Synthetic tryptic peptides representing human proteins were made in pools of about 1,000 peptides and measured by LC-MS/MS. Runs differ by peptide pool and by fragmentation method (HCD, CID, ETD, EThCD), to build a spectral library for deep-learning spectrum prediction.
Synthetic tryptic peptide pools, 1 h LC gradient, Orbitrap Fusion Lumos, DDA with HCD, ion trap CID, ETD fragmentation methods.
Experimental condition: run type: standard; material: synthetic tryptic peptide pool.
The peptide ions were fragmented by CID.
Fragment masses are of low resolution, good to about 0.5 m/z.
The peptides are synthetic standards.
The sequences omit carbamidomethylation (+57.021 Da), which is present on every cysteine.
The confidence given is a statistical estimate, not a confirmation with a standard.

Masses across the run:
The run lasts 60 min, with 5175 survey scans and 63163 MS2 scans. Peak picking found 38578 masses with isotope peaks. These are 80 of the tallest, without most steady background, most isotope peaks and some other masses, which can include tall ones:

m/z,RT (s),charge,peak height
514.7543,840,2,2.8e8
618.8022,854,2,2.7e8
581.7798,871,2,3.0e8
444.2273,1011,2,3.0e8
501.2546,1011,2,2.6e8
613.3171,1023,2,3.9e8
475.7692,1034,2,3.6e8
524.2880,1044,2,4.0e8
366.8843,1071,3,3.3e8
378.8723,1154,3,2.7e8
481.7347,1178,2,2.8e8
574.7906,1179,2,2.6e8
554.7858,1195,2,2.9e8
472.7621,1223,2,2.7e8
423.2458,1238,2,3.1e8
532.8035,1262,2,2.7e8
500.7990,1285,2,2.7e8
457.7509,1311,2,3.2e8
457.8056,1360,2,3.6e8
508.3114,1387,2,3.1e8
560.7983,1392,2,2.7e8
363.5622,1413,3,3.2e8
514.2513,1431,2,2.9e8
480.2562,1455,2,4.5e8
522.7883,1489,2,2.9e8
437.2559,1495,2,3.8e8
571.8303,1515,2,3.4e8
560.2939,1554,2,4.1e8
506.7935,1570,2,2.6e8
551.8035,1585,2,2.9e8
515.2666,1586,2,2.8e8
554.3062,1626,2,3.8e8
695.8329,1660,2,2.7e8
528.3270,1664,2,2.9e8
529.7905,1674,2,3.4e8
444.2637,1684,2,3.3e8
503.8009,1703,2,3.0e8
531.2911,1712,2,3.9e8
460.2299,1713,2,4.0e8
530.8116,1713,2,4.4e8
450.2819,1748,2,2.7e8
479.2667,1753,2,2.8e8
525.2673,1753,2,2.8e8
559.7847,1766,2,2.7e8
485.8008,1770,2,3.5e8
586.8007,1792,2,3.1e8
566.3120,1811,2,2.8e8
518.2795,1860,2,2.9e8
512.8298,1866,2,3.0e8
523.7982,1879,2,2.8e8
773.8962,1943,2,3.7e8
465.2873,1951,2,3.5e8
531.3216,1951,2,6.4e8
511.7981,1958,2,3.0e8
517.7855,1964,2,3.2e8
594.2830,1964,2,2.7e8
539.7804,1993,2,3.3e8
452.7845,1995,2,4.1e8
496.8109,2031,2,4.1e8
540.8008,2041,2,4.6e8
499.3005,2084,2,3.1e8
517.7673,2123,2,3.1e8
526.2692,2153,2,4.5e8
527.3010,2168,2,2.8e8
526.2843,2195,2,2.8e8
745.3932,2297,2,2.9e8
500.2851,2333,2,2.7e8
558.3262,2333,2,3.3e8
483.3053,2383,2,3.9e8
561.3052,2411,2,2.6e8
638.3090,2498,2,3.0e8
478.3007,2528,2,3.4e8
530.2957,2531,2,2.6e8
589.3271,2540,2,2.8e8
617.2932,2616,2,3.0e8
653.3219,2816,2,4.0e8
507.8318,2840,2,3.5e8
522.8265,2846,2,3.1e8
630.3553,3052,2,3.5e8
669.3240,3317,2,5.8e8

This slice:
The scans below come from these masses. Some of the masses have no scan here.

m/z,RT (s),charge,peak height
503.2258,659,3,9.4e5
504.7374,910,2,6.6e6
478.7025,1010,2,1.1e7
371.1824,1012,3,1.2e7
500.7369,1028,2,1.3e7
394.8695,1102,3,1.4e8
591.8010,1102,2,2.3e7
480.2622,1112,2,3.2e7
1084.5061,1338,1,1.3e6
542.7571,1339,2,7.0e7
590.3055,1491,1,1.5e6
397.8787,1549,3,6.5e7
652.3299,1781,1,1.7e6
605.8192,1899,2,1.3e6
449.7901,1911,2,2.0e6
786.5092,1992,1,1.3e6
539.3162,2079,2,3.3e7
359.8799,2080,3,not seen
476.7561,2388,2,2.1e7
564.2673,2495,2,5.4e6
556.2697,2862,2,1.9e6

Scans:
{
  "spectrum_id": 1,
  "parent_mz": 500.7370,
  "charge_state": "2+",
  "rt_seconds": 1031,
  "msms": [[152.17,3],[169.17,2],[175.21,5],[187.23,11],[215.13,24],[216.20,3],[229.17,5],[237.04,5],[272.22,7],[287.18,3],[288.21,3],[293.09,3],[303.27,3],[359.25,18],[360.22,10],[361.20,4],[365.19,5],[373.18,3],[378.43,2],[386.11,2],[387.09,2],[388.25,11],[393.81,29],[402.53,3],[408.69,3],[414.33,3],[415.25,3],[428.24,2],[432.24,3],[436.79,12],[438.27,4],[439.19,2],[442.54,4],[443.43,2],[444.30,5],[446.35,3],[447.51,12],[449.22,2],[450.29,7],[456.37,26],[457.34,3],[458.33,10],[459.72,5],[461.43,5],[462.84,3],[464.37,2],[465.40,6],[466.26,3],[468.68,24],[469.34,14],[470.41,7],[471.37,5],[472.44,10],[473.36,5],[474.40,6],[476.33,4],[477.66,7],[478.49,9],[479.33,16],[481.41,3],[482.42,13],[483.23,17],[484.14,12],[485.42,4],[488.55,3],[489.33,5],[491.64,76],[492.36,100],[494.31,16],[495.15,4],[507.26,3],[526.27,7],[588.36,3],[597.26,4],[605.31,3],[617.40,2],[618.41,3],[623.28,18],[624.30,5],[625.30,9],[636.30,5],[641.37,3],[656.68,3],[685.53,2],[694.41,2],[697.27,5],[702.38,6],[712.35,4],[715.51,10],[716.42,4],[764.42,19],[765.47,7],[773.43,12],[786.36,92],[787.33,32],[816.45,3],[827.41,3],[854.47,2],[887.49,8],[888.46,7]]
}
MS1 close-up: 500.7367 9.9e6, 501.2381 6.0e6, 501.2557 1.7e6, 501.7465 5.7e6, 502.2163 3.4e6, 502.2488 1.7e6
Suggested sequence: LTYEEKM[Oxidation]A
Posterior probability: 0.99
Competing matches: nothing close
Ion assignments: [(187.23, "a2"), (215.13, "b2"), (237.04, "y2"), (365.19, "y3"), (393.81, "y6^2"), (456.37, "b7^2"), (489.33, "b4-H2O"), (491.64, "prec-H2O^2"), (494.31, "y4"), (495.15, "y4 13C"), (507.26, "b4"), (605.31, "y5-H2O"), (623.28, "y5"), (624.30, "y5 13C"), (636.30, "b5"), (764.42, "b6"), (765.47, "b6 13C"), (786.36, "y6"), (787.33, "y6 13C"), (887.49, "y7")]

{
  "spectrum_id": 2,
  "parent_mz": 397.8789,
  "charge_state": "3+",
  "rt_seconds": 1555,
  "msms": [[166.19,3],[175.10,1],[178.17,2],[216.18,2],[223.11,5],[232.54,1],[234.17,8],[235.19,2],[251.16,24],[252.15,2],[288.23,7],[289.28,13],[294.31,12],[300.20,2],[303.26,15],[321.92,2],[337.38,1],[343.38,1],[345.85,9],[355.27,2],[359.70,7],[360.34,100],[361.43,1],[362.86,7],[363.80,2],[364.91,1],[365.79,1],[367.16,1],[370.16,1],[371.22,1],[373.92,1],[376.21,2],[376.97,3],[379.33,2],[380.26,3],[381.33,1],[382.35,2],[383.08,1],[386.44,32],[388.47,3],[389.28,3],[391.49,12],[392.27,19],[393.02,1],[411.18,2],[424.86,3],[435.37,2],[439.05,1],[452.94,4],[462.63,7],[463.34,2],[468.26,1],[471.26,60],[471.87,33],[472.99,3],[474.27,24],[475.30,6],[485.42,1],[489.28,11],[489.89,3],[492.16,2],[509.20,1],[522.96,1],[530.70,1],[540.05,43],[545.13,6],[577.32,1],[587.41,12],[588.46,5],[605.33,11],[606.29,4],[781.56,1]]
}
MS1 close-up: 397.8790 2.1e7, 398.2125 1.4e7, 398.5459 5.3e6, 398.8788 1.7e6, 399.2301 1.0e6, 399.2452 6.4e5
Suggested sequence: LHCGHLWLR
Posterior probability: 0.99
Competing matches: nothing close
Ion assignments: [(223.11, "a2"), (251.16, "b2"), (288.23, "y2"), (294.31, "y4^2 or b5-H2O^2"), (303.26, "b5^2"), (359.70, "b6^2"), (362.86, "y5^2"), (391.49, "y6^2"), (392.27, "prec-H2O^3"), (452.94, "b7^2"), (471.26, "y7^2"), (474.27, "y3"), (475.30, "y3 13C"), (540.05, "y8^2"), (587.41, "y4"), (588.46, "y4 13C"), (605.33, "b5"), (606.29, "b5 13C")]

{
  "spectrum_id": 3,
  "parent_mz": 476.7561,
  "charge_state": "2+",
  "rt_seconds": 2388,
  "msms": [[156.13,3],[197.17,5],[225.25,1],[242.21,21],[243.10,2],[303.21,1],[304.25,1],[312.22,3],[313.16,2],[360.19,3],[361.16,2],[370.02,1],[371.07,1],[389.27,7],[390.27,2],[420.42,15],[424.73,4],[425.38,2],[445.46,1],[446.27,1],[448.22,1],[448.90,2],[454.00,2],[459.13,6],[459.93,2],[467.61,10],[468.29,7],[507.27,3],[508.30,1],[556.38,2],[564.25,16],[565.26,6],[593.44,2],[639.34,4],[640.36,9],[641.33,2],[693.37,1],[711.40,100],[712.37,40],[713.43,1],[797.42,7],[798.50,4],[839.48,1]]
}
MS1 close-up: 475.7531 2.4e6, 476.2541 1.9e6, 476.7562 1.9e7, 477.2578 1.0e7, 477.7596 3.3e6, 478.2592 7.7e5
Suggested sequence: LKFGFGFH
Posterior probability: 0.99
Competing matches: nothing close
Ion assignments: [(156.13, "y1"), (242.21, "b2"), (303.21, "y2"), (360.19, "y3"), (389.27, "b3"), (390.27, "b3 13C"), (420.42, "y7^2"), (446.27, "b4"), (467.61, "prec-H2O^2"), (507.27, "y4"), (508.30, "y4 13C"), (564.25, "y5"), (565.26, "y5 13C"), (593.44, "b5"), (711.40, "y6"), (712.37, "y6 13C"), (797.42, "b7"), (798.50, "b7 13C")]

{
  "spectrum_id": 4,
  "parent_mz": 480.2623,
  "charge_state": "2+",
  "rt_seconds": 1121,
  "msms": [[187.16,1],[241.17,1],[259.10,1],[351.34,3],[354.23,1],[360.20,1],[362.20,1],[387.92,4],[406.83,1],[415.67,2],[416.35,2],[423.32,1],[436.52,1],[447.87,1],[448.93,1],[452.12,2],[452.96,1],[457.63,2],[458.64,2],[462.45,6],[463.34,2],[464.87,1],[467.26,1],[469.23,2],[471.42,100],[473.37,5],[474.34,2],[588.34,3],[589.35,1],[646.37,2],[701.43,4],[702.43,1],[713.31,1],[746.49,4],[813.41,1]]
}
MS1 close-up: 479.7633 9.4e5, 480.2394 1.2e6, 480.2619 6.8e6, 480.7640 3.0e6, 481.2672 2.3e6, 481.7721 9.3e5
Suggested sequence: unassigned

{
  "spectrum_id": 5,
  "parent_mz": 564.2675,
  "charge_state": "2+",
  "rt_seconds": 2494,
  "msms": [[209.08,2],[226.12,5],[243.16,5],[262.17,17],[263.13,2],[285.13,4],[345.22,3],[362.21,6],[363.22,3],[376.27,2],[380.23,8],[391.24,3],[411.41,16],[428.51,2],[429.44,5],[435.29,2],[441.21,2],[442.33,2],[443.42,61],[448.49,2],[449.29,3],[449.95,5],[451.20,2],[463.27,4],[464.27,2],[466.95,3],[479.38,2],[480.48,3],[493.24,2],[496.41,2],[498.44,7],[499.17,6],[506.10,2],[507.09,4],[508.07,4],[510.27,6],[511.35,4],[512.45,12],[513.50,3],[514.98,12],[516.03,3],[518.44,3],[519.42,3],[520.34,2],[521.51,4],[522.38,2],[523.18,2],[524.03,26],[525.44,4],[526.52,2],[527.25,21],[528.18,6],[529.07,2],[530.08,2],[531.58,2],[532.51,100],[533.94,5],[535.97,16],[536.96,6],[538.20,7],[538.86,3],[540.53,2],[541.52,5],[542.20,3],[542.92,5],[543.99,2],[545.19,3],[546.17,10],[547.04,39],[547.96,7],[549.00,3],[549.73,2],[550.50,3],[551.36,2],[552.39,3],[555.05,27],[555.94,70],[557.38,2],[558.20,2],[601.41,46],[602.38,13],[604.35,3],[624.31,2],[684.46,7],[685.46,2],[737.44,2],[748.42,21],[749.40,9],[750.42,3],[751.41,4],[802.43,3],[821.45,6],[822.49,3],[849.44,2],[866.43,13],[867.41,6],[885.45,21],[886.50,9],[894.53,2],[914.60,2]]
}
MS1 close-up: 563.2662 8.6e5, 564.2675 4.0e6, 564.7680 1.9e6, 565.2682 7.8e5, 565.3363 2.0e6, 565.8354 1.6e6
Suggested sequence: NQHM[Oxidation]PLESR
Posterior probability: 0.99
Competing matches: nothing close
Ion assignments: [(226.12, "b2-NH3"), (243.16, "b2"), (262.17, "y2"), (362.21, "b3-H2O"), (380.23, "b3"), (391.24, "y3"), (443.42, "y7^2"), (510.27, "b4-NH3"), (527.25, "b4"), (528.18, "b4 13C"), (601.41, "y5"), (602.38, "y5 13C"), (624.31, "b5"), (737.44, "b6"), (748.42, "y6"), (749.40, "y6 13C"), (866.43, "b7"), (885.45, "y7"), (886.50, "y7 13C")]

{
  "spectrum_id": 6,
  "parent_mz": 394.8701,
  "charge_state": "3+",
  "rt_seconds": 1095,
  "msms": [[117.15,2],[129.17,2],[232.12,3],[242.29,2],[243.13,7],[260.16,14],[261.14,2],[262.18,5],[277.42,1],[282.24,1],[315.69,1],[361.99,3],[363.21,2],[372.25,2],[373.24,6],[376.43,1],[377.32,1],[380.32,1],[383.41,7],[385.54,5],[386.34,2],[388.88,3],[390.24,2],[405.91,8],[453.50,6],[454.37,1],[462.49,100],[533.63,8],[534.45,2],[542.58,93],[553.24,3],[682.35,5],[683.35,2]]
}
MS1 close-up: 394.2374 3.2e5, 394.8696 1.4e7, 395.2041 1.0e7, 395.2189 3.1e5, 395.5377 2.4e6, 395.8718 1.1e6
Suggested sequence: VCLKEYQSR
Posterior probability: 0.99
Competing matches: nothing close
Ion assignments: [(232.12, "a2"), (260.16, "b2"), (262.18, "y2"), (372.25, "y3-H2O"), (390.24, "y3"), (405.91, "y6^2"), (462.49, "y7^2"), (542.58, "y8^2"), (553.24, "y4"), (682.35, "y5"), (683.35, "y5 13C")]

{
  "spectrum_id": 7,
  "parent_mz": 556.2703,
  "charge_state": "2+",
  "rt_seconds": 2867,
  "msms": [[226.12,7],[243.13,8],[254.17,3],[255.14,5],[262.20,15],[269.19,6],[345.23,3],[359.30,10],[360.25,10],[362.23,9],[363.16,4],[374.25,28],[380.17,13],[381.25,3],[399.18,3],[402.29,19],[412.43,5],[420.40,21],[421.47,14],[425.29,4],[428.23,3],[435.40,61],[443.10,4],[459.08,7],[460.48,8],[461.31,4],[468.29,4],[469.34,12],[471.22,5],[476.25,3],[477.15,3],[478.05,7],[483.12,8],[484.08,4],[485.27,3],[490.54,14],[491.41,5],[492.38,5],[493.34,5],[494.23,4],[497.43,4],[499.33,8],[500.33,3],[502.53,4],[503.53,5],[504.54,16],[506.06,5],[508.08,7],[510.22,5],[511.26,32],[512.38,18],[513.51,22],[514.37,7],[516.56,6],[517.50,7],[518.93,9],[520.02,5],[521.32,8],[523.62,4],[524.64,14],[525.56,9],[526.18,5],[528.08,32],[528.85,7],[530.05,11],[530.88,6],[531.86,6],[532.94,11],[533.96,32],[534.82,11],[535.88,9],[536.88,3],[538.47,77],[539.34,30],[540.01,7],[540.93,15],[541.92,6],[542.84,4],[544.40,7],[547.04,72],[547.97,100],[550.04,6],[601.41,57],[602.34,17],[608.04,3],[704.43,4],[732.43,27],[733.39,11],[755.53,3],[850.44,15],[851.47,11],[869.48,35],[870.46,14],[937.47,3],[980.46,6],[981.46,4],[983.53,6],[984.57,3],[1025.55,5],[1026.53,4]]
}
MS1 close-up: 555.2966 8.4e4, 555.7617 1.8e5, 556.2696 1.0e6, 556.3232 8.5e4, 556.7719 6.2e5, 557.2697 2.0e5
Relative to scan 5, this peptide measures about 15.99 Da lighter. Shared peaks include that scan's b2, b3, y2 and y5. Moved by the same mass, divided by the ion's charge: that scan's b4 to 511.26, b7 to 850.44, y6 to 732.43, y7 to 869.48, y7^2 to 435.40.
Suggested sequence: NQHMPLESR
Posterior probability: 0.99
Competing matches: nothing close
Ion assignments: [(226.12, "b2-NH3"), (243.13, "b2"), (262.20, "y2"), (362.23, "b3-H2O"), (374.25, "y3-NH3"), (380.17, "b3"), (381.25, "b3 13C"), (435.40, "y7^2"), (469.34, "b8^2"), (511.26, "b4"), (547.04, "prec-H2O^2"), (601.41, "y5"), (602.34, "y5 13C"), (704.43, "b6-NH3"), (732.43, "y6"), (733.39, "y6 13C"), (850.44, "b7"), (869.48, "y7"), (870.46, "y7 13C"), (937.47, "b8"), (980.46, "y8-NH3"), (981.46, "y8-NH3 13C")]

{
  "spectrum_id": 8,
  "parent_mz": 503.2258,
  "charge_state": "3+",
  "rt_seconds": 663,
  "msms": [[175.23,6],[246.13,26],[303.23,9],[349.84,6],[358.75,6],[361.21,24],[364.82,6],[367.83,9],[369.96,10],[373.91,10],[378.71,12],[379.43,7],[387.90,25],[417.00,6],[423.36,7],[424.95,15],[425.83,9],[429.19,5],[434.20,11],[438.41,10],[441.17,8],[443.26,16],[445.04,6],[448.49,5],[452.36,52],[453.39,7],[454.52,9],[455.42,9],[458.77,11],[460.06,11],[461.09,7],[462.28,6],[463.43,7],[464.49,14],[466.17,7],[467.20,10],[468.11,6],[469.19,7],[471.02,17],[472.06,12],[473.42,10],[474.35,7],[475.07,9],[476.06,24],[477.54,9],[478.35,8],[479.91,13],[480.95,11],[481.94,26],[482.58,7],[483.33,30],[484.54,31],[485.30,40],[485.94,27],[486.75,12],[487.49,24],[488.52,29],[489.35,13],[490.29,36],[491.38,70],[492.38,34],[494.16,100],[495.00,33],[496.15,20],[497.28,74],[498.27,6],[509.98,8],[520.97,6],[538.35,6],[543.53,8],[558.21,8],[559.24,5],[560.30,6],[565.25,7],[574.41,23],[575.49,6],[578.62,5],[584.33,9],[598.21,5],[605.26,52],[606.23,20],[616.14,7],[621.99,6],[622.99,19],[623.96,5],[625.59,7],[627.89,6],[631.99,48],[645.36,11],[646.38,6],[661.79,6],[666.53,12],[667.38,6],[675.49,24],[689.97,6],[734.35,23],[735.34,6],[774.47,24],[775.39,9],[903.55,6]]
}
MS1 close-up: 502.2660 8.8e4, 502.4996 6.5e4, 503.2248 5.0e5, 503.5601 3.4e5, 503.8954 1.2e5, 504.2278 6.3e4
Suggested sequence: ASVRGSSEEDEDAR
Posterior probability: 0.99
Competing matches: nothing close
Ion assignments: [(175.23, "y1"), (246.13, "y2"), (303.23, "y5^2"), (361.21, "y3"), (367.83, "y6^2"), (387.90, "b8^2"), (452.36, "b9^2"), (476.06, "y8^2"), (490.29, "y4"), (497.28, "prec-H2O^3"), (574.41, "b11^2"), (605.26, "y5"), (606.23, "y5 13C"), (622.99, "b12-H2O^2"), (631.99, "b12^2"), (645.36, "b7"), (646.38, "b7 13C"), (675.49, "y12^2"), (734.35, "y6"), (735.34, "y6 13C"), (774.47, "b8"), (775.39, "b8 13C"), (903.55, "b9")]

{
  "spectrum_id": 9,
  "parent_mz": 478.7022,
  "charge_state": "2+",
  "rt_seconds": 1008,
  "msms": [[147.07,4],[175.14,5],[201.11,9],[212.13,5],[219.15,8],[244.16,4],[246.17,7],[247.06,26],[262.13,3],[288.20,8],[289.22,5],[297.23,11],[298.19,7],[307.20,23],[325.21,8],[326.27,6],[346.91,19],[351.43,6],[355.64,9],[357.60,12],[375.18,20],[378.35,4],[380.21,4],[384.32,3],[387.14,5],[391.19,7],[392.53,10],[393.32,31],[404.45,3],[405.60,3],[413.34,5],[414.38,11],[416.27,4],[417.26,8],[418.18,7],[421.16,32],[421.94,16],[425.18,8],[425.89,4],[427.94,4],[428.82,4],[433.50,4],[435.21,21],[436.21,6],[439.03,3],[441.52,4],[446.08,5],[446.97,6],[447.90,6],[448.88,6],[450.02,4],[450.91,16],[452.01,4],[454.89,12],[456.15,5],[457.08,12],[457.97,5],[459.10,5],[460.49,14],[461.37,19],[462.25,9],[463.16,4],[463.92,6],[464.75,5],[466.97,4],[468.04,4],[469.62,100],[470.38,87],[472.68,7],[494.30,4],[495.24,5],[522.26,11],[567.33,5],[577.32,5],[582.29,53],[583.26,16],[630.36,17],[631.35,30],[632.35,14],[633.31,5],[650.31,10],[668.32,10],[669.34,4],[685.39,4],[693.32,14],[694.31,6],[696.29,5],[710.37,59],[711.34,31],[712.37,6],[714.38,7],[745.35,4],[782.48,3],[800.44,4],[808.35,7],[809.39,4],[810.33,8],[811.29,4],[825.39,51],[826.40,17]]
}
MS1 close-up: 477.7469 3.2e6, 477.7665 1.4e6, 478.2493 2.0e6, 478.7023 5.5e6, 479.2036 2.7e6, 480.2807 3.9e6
Suggested sequence: MDQFQCK
Posterior probability: 0.99
Competing matches: nothing close
Ion assignments: [(147.07, "y1"), (219.15, "a2"), (247.06, "b2"), (307.20, "y2"), (355.64, "y5^2"), (375.18, "b3"), (417.26, "y3-H2O"), (435.21, "y3"), (436.21, "y3 13C"), (469.62, "prec-H2O^2"), (522.26, "b4"), (582.29, "y4"), (583.26, "y4 13C"), (650.31, "b5"), (693.32, "y5-NH3"), (694.31, "y5-NH3 13C"), (710.37, "y5"), (711.34, "y5 13C"), (808.35, "y6-NH3"), (809.39, "y6-NH3 13C"), (810.33, "b6"), (811.29, "b6 13C"), (825.39, "y6"), (826.40, "y6 13C")]

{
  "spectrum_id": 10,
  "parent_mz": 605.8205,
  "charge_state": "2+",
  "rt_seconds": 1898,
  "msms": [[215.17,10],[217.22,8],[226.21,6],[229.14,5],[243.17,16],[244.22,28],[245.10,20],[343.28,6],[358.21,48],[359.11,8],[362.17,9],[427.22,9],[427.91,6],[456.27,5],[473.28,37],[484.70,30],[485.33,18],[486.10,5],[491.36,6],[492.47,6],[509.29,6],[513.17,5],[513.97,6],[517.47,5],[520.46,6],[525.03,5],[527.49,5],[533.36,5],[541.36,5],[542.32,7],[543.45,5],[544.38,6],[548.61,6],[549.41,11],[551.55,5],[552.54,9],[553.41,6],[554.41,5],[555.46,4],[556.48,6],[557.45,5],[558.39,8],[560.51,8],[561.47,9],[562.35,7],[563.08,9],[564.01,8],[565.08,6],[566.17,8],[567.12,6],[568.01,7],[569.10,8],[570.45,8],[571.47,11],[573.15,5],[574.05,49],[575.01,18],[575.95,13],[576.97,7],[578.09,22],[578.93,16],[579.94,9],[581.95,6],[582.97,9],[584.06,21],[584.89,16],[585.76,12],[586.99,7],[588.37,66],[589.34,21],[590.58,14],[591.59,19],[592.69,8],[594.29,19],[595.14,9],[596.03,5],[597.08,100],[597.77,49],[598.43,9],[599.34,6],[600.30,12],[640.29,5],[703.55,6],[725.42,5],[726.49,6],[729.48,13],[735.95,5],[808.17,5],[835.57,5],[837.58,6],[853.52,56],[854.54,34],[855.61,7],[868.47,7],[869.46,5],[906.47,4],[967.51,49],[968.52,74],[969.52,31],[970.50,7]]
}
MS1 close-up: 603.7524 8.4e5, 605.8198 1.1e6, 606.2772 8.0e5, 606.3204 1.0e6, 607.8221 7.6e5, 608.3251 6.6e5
Suggested sequence: LEDPGQDLVPK
Posterior probability: 0.99
Competing matches: nothing close
Ion assignments: [(215.17, "a2"), (243.17, "b2"), (244.22, "y2"), (343.28, "y3"), (358.21, "b3"), (359.11, "b3 13C"), (427.22, "a4"), (456.27, "y4"), (484.70, "y9^2"), (549.41, "y10^2"), (571.47, "y5"), (597.08, "prec-H2O^2"), (640.29, "b6"), (835.57, "y8-H2O"), (853.52, "y8"), (854.54, "y8 13C"), (868.47, "b8"), (869.46, "b8 13C"), (967.51, "b9"), (968.52, "y9"), (969.52, "y9 13C")]

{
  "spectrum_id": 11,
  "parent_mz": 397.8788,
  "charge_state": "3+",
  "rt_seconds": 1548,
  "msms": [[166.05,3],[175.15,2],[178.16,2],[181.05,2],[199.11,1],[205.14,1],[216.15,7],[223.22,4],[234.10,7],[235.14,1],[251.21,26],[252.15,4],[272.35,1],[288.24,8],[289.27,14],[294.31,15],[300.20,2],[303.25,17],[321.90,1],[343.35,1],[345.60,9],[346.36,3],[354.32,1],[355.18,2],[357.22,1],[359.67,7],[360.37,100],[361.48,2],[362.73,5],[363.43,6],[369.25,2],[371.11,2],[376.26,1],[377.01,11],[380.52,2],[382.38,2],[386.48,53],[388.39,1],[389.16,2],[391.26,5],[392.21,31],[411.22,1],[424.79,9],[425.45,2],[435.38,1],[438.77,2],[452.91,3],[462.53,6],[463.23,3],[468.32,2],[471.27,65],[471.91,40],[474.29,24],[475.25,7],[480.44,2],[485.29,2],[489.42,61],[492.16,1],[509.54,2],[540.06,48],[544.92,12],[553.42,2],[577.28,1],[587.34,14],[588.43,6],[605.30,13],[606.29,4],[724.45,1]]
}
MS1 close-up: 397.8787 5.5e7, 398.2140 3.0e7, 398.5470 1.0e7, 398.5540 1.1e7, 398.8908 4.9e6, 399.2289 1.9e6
The same precursor as scan 2 and at about the same time. The peaks in common include that scan's b7^2, y2, y3, y4, y5^2, y6^2, y7^2 and y8^2.
Suggested sequence: LHCGHLWLR
Posterior probability: 0.99
Competing matches: nothing close
Ion assignments: [(223.22, "a2"), (251.21, "b2"), (288.24, "y2"), (294.31, "y4^2 or b5-H2O^2"), (303.25, "b5^2"), (359.67, "b6^2"), (362.73, "y5^2"), (391.26, "y6^2"), (392.21, "prec-H2O^3"), (452.91, "b7^2"), (471.27, "y7^2"), (474.29, "y3"), (475.25, "y3 13C"), (540.06, "y8^2"), (587.34, "y4"), (588.43, "y4 13C"), (605.30, "b5"), (606.29, "b5 13C")]

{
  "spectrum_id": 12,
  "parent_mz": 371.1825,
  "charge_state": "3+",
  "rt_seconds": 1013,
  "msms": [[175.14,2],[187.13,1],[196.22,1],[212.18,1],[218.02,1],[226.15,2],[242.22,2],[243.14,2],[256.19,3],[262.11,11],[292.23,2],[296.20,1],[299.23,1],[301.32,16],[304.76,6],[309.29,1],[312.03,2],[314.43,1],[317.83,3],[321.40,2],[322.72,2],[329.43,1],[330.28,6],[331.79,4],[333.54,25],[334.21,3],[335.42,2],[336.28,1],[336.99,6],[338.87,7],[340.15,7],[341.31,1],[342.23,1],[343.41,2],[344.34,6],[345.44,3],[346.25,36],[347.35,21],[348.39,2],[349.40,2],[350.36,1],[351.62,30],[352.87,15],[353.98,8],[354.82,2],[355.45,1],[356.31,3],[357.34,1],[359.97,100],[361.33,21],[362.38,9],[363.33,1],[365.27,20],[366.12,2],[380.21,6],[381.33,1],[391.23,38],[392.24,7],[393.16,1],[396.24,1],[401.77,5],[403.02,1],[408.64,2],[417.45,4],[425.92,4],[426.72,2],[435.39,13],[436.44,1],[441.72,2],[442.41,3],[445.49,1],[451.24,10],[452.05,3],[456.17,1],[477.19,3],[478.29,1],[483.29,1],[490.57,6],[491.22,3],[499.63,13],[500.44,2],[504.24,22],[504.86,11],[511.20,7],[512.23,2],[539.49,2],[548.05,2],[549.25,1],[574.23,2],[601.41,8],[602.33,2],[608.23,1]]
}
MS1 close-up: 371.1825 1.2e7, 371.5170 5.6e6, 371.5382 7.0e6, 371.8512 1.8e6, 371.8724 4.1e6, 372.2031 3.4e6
The same neutral mass as scan 7, in a different charge state, but 31 min earlier. Recurring here: that scan's b2, b3, b4, y2, y5 and y7^2.
Suggested sequence: NQHMPLESR
Posterior probability: 0.99
Competing matches: nothing close
Ion assignments: [(243.14, "b2"), (256.19, "b4^2"), (262.11, "y2"), (301.32, "y5^2"), (304.76, "b5^2"), (333.54, "y8^3"), (361.33, "b6^2"), (365.27, "prec-H2O^3"), (380.21, "b3"), (381.33, "b3 13C"), (391.23, "y3"), (392.24, "y3 13C"), (435.39, "y7^2"), (499.63, "y8^2"), (504.24, "y4"), (511.20, "b4"), (512.23, "b4 13C"), (601.41, "y5"), (602.33, "y5 13C")]

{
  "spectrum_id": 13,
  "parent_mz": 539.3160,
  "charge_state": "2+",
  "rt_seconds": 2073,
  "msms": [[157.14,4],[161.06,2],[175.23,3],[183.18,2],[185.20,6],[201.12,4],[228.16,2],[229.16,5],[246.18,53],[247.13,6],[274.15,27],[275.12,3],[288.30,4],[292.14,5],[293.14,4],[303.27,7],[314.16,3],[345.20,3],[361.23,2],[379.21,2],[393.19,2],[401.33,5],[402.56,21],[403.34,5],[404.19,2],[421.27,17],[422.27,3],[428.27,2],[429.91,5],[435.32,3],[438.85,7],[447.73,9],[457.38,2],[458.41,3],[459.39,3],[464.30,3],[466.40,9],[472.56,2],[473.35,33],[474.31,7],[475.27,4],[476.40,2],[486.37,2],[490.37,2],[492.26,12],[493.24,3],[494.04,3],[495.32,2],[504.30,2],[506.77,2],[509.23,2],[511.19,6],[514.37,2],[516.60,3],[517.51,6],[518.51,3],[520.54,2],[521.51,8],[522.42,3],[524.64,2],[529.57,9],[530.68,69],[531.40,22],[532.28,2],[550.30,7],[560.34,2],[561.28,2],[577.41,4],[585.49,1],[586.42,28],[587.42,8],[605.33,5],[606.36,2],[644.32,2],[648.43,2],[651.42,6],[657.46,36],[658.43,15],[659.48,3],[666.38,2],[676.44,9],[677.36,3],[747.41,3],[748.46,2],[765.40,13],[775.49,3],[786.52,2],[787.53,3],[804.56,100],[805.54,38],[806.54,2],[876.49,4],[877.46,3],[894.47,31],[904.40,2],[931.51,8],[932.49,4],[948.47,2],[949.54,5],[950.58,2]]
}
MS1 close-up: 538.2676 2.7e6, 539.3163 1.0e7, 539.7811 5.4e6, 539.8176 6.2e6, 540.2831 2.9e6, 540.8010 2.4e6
Suggested sequence: CIFALAVRK
Posterior probability: 0.99
Competing matches: nothing close
Ion assignments: [(246.18, "a2"), (274.15, "b2"), (303.27, "y2"), (393.19, "a3"), (421.27, "b3"), (422.27, "b3 13C"), (464.30, "a4"), (466.40, "b8^2"), (473.35, "y4"), (492.26, "b4"), (493.24, "b4 13C"), (530.68, "prec-H2O^2"), (586.42, "y5"), (587.42, "y5 13C"), (605.33, "b5"), (606.36, "b5 13C"), (657.46, "y6"), (658.43, "y6 13C"), (676.44, "b6"), (677.36, "b6 13C"), (775.49, "b7"), (787.53, "y7-NH3"), (804.56, "y7"), (805.54, "y7 13C"), (931.51, "b8"), (932.49, "b8 13C")]

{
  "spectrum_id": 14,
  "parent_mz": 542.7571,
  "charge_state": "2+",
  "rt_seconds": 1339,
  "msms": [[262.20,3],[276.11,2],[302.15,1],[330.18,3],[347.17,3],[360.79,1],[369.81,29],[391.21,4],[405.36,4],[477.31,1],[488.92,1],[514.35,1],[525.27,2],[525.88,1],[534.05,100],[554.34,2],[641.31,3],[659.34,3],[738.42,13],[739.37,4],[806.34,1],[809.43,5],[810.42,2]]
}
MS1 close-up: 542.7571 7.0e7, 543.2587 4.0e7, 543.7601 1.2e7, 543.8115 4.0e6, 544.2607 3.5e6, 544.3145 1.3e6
Suggested sequence: QFAPSYESR
Posterior probability: 0.99
Competing matches: nothing close
Ion assignments: [(262.20, "y2"), (276.11, "b2"), (330.18, "b3-NH3"), (347.17, "b3"), (369.81, "y6^2"), (391.21, "y3"), (405.36, "y7^2"), (534.05, "prec-H2O^2"), (641.31, "y5"), (738.42, "y6"), (739.37, "y6 13C"), (809.43, "y7"), (810.42, "y7 13C")]

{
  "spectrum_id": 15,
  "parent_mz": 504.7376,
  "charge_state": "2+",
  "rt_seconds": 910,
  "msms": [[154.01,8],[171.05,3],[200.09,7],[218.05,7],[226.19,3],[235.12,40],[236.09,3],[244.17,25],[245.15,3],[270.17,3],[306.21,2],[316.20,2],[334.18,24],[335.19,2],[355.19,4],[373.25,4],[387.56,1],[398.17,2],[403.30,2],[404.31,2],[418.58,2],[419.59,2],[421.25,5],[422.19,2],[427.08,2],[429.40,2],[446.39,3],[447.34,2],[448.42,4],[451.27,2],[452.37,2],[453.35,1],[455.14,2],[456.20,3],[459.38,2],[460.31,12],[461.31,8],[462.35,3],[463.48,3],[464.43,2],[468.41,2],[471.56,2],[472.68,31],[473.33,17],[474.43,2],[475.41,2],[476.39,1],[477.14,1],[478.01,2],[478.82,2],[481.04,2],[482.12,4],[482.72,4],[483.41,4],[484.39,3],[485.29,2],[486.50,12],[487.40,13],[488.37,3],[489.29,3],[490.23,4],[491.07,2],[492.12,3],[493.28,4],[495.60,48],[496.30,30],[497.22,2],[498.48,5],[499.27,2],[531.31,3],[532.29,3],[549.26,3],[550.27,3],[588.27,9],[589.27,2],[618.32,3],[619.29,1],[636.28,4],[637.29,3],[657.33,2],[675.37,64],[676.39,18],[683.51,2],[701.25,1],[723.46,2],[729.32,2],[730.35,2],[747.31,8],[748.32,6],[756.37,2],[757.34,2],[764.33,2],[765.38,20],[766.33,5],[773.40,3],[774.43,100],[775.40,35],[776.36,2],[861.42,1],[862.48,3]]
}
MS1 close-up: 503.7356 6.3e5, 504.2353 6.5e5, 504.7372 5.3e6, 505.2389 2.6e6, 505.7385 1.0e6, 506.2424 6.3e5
Suggested sequence: SM[Oxidation]VSQSEPK
Posterior probability: 0.99
Competing matches: nothing close
Ion assignments: [(226.19, "y2-H2O"), (235.12, "b2"), (244.17, "y2"), (316.20, "b3-H2O"), (334.18, "b3"), (355.19, "y3-H2O"), (373.25, "y3"), (421.25, "b4"), (422.19, "b4 13C"), (460.31, "y4"), (495.60, "prec-H2O^2"), (531.31, "b5-H2O"), (532.29, "b5-NH3"), (549.26, "b5"), (588.27, "y5"), (589.27, "y5 13C"), (618.32, "b6-H2O"), (636.28, "b6"), (675.37, "y6"), (676.39, "y6 13C"), (747.31, "b7-H2O"), (765.38, "b7"), (766.33, "b7 13C"), (774.43, "y7"), (775.40, "y7 13C"), (862.48, "b8")]

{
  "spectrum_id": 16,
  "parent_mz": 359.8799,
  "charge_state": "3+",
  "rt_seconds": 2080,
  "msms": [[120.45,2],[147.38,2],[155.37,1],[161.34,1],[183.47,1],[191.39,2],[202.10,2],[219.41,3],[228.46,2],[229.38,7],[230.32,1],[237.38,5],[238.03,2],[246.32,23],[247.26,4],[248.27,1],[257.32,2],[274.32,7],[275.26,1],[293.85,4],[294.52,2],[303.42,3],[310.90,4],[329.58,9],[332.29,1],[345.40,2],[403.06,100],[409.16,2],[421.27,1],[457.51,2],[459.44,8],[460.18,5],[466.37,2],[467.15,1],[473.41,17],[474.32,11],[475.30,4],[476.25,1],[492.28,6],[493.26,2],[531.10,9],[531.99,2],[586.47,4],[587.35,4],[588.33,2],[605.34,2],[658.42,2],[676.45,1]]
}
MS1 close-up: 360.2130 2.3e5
The same neutral mass as scan 13, at another charge and at about the same time. The peaks in common include scan 13's b2, b4, b5, y4 and y5.
Suggested sequence: CIFALAVRK
Posterior probability: 0.99
Competing matches: nothing close
Ion assignments: [(237.38, "y4^2"), (246.32, "a2 or b4^2"), (274.32, "b2"), (293.85, "y5^2"), (329.58, "y6^2"), (403.06, "y7^2"), (459.44, "y8^2"), (473.41, "y4"), (492.28, "b4"), (493.26, "b4 13C"), (586.47, "y5"), (605.34, "b5"), (658.42, "b6-H2O")]

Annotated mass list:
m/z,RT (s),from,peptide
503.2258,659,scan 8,ASVRGSSEEDEDAR
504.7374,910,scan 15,SM[Oxidation]VSQSEPK
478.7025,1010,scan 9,MDQFQCK
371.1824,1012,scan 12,NQHMPLESR
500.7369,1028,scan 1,LTYEEKM[Oxidation]A
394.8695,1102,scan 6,VCLKEYQSR
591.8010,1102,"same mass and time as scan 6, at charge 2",VCLKEYQSR
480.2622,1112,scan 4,not assigned
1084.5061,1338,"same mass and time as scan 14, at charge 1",QFAPSYESR
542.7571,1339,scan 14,QFAPSYESR
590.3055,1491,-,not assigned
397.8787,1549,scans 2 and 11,LHCGHLWLR
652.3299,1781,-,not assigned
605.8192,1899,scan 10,LEDPGQDLVPK
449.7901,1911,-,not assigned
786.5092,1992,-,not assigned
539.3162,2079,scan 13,CIFALAVRK
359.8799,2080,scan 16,CIFALAVRK
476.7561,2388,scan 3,LKFGFGFH
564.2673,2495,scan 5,NQHM[Oxidation]PLESR
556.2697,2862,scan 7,NQHMPLESR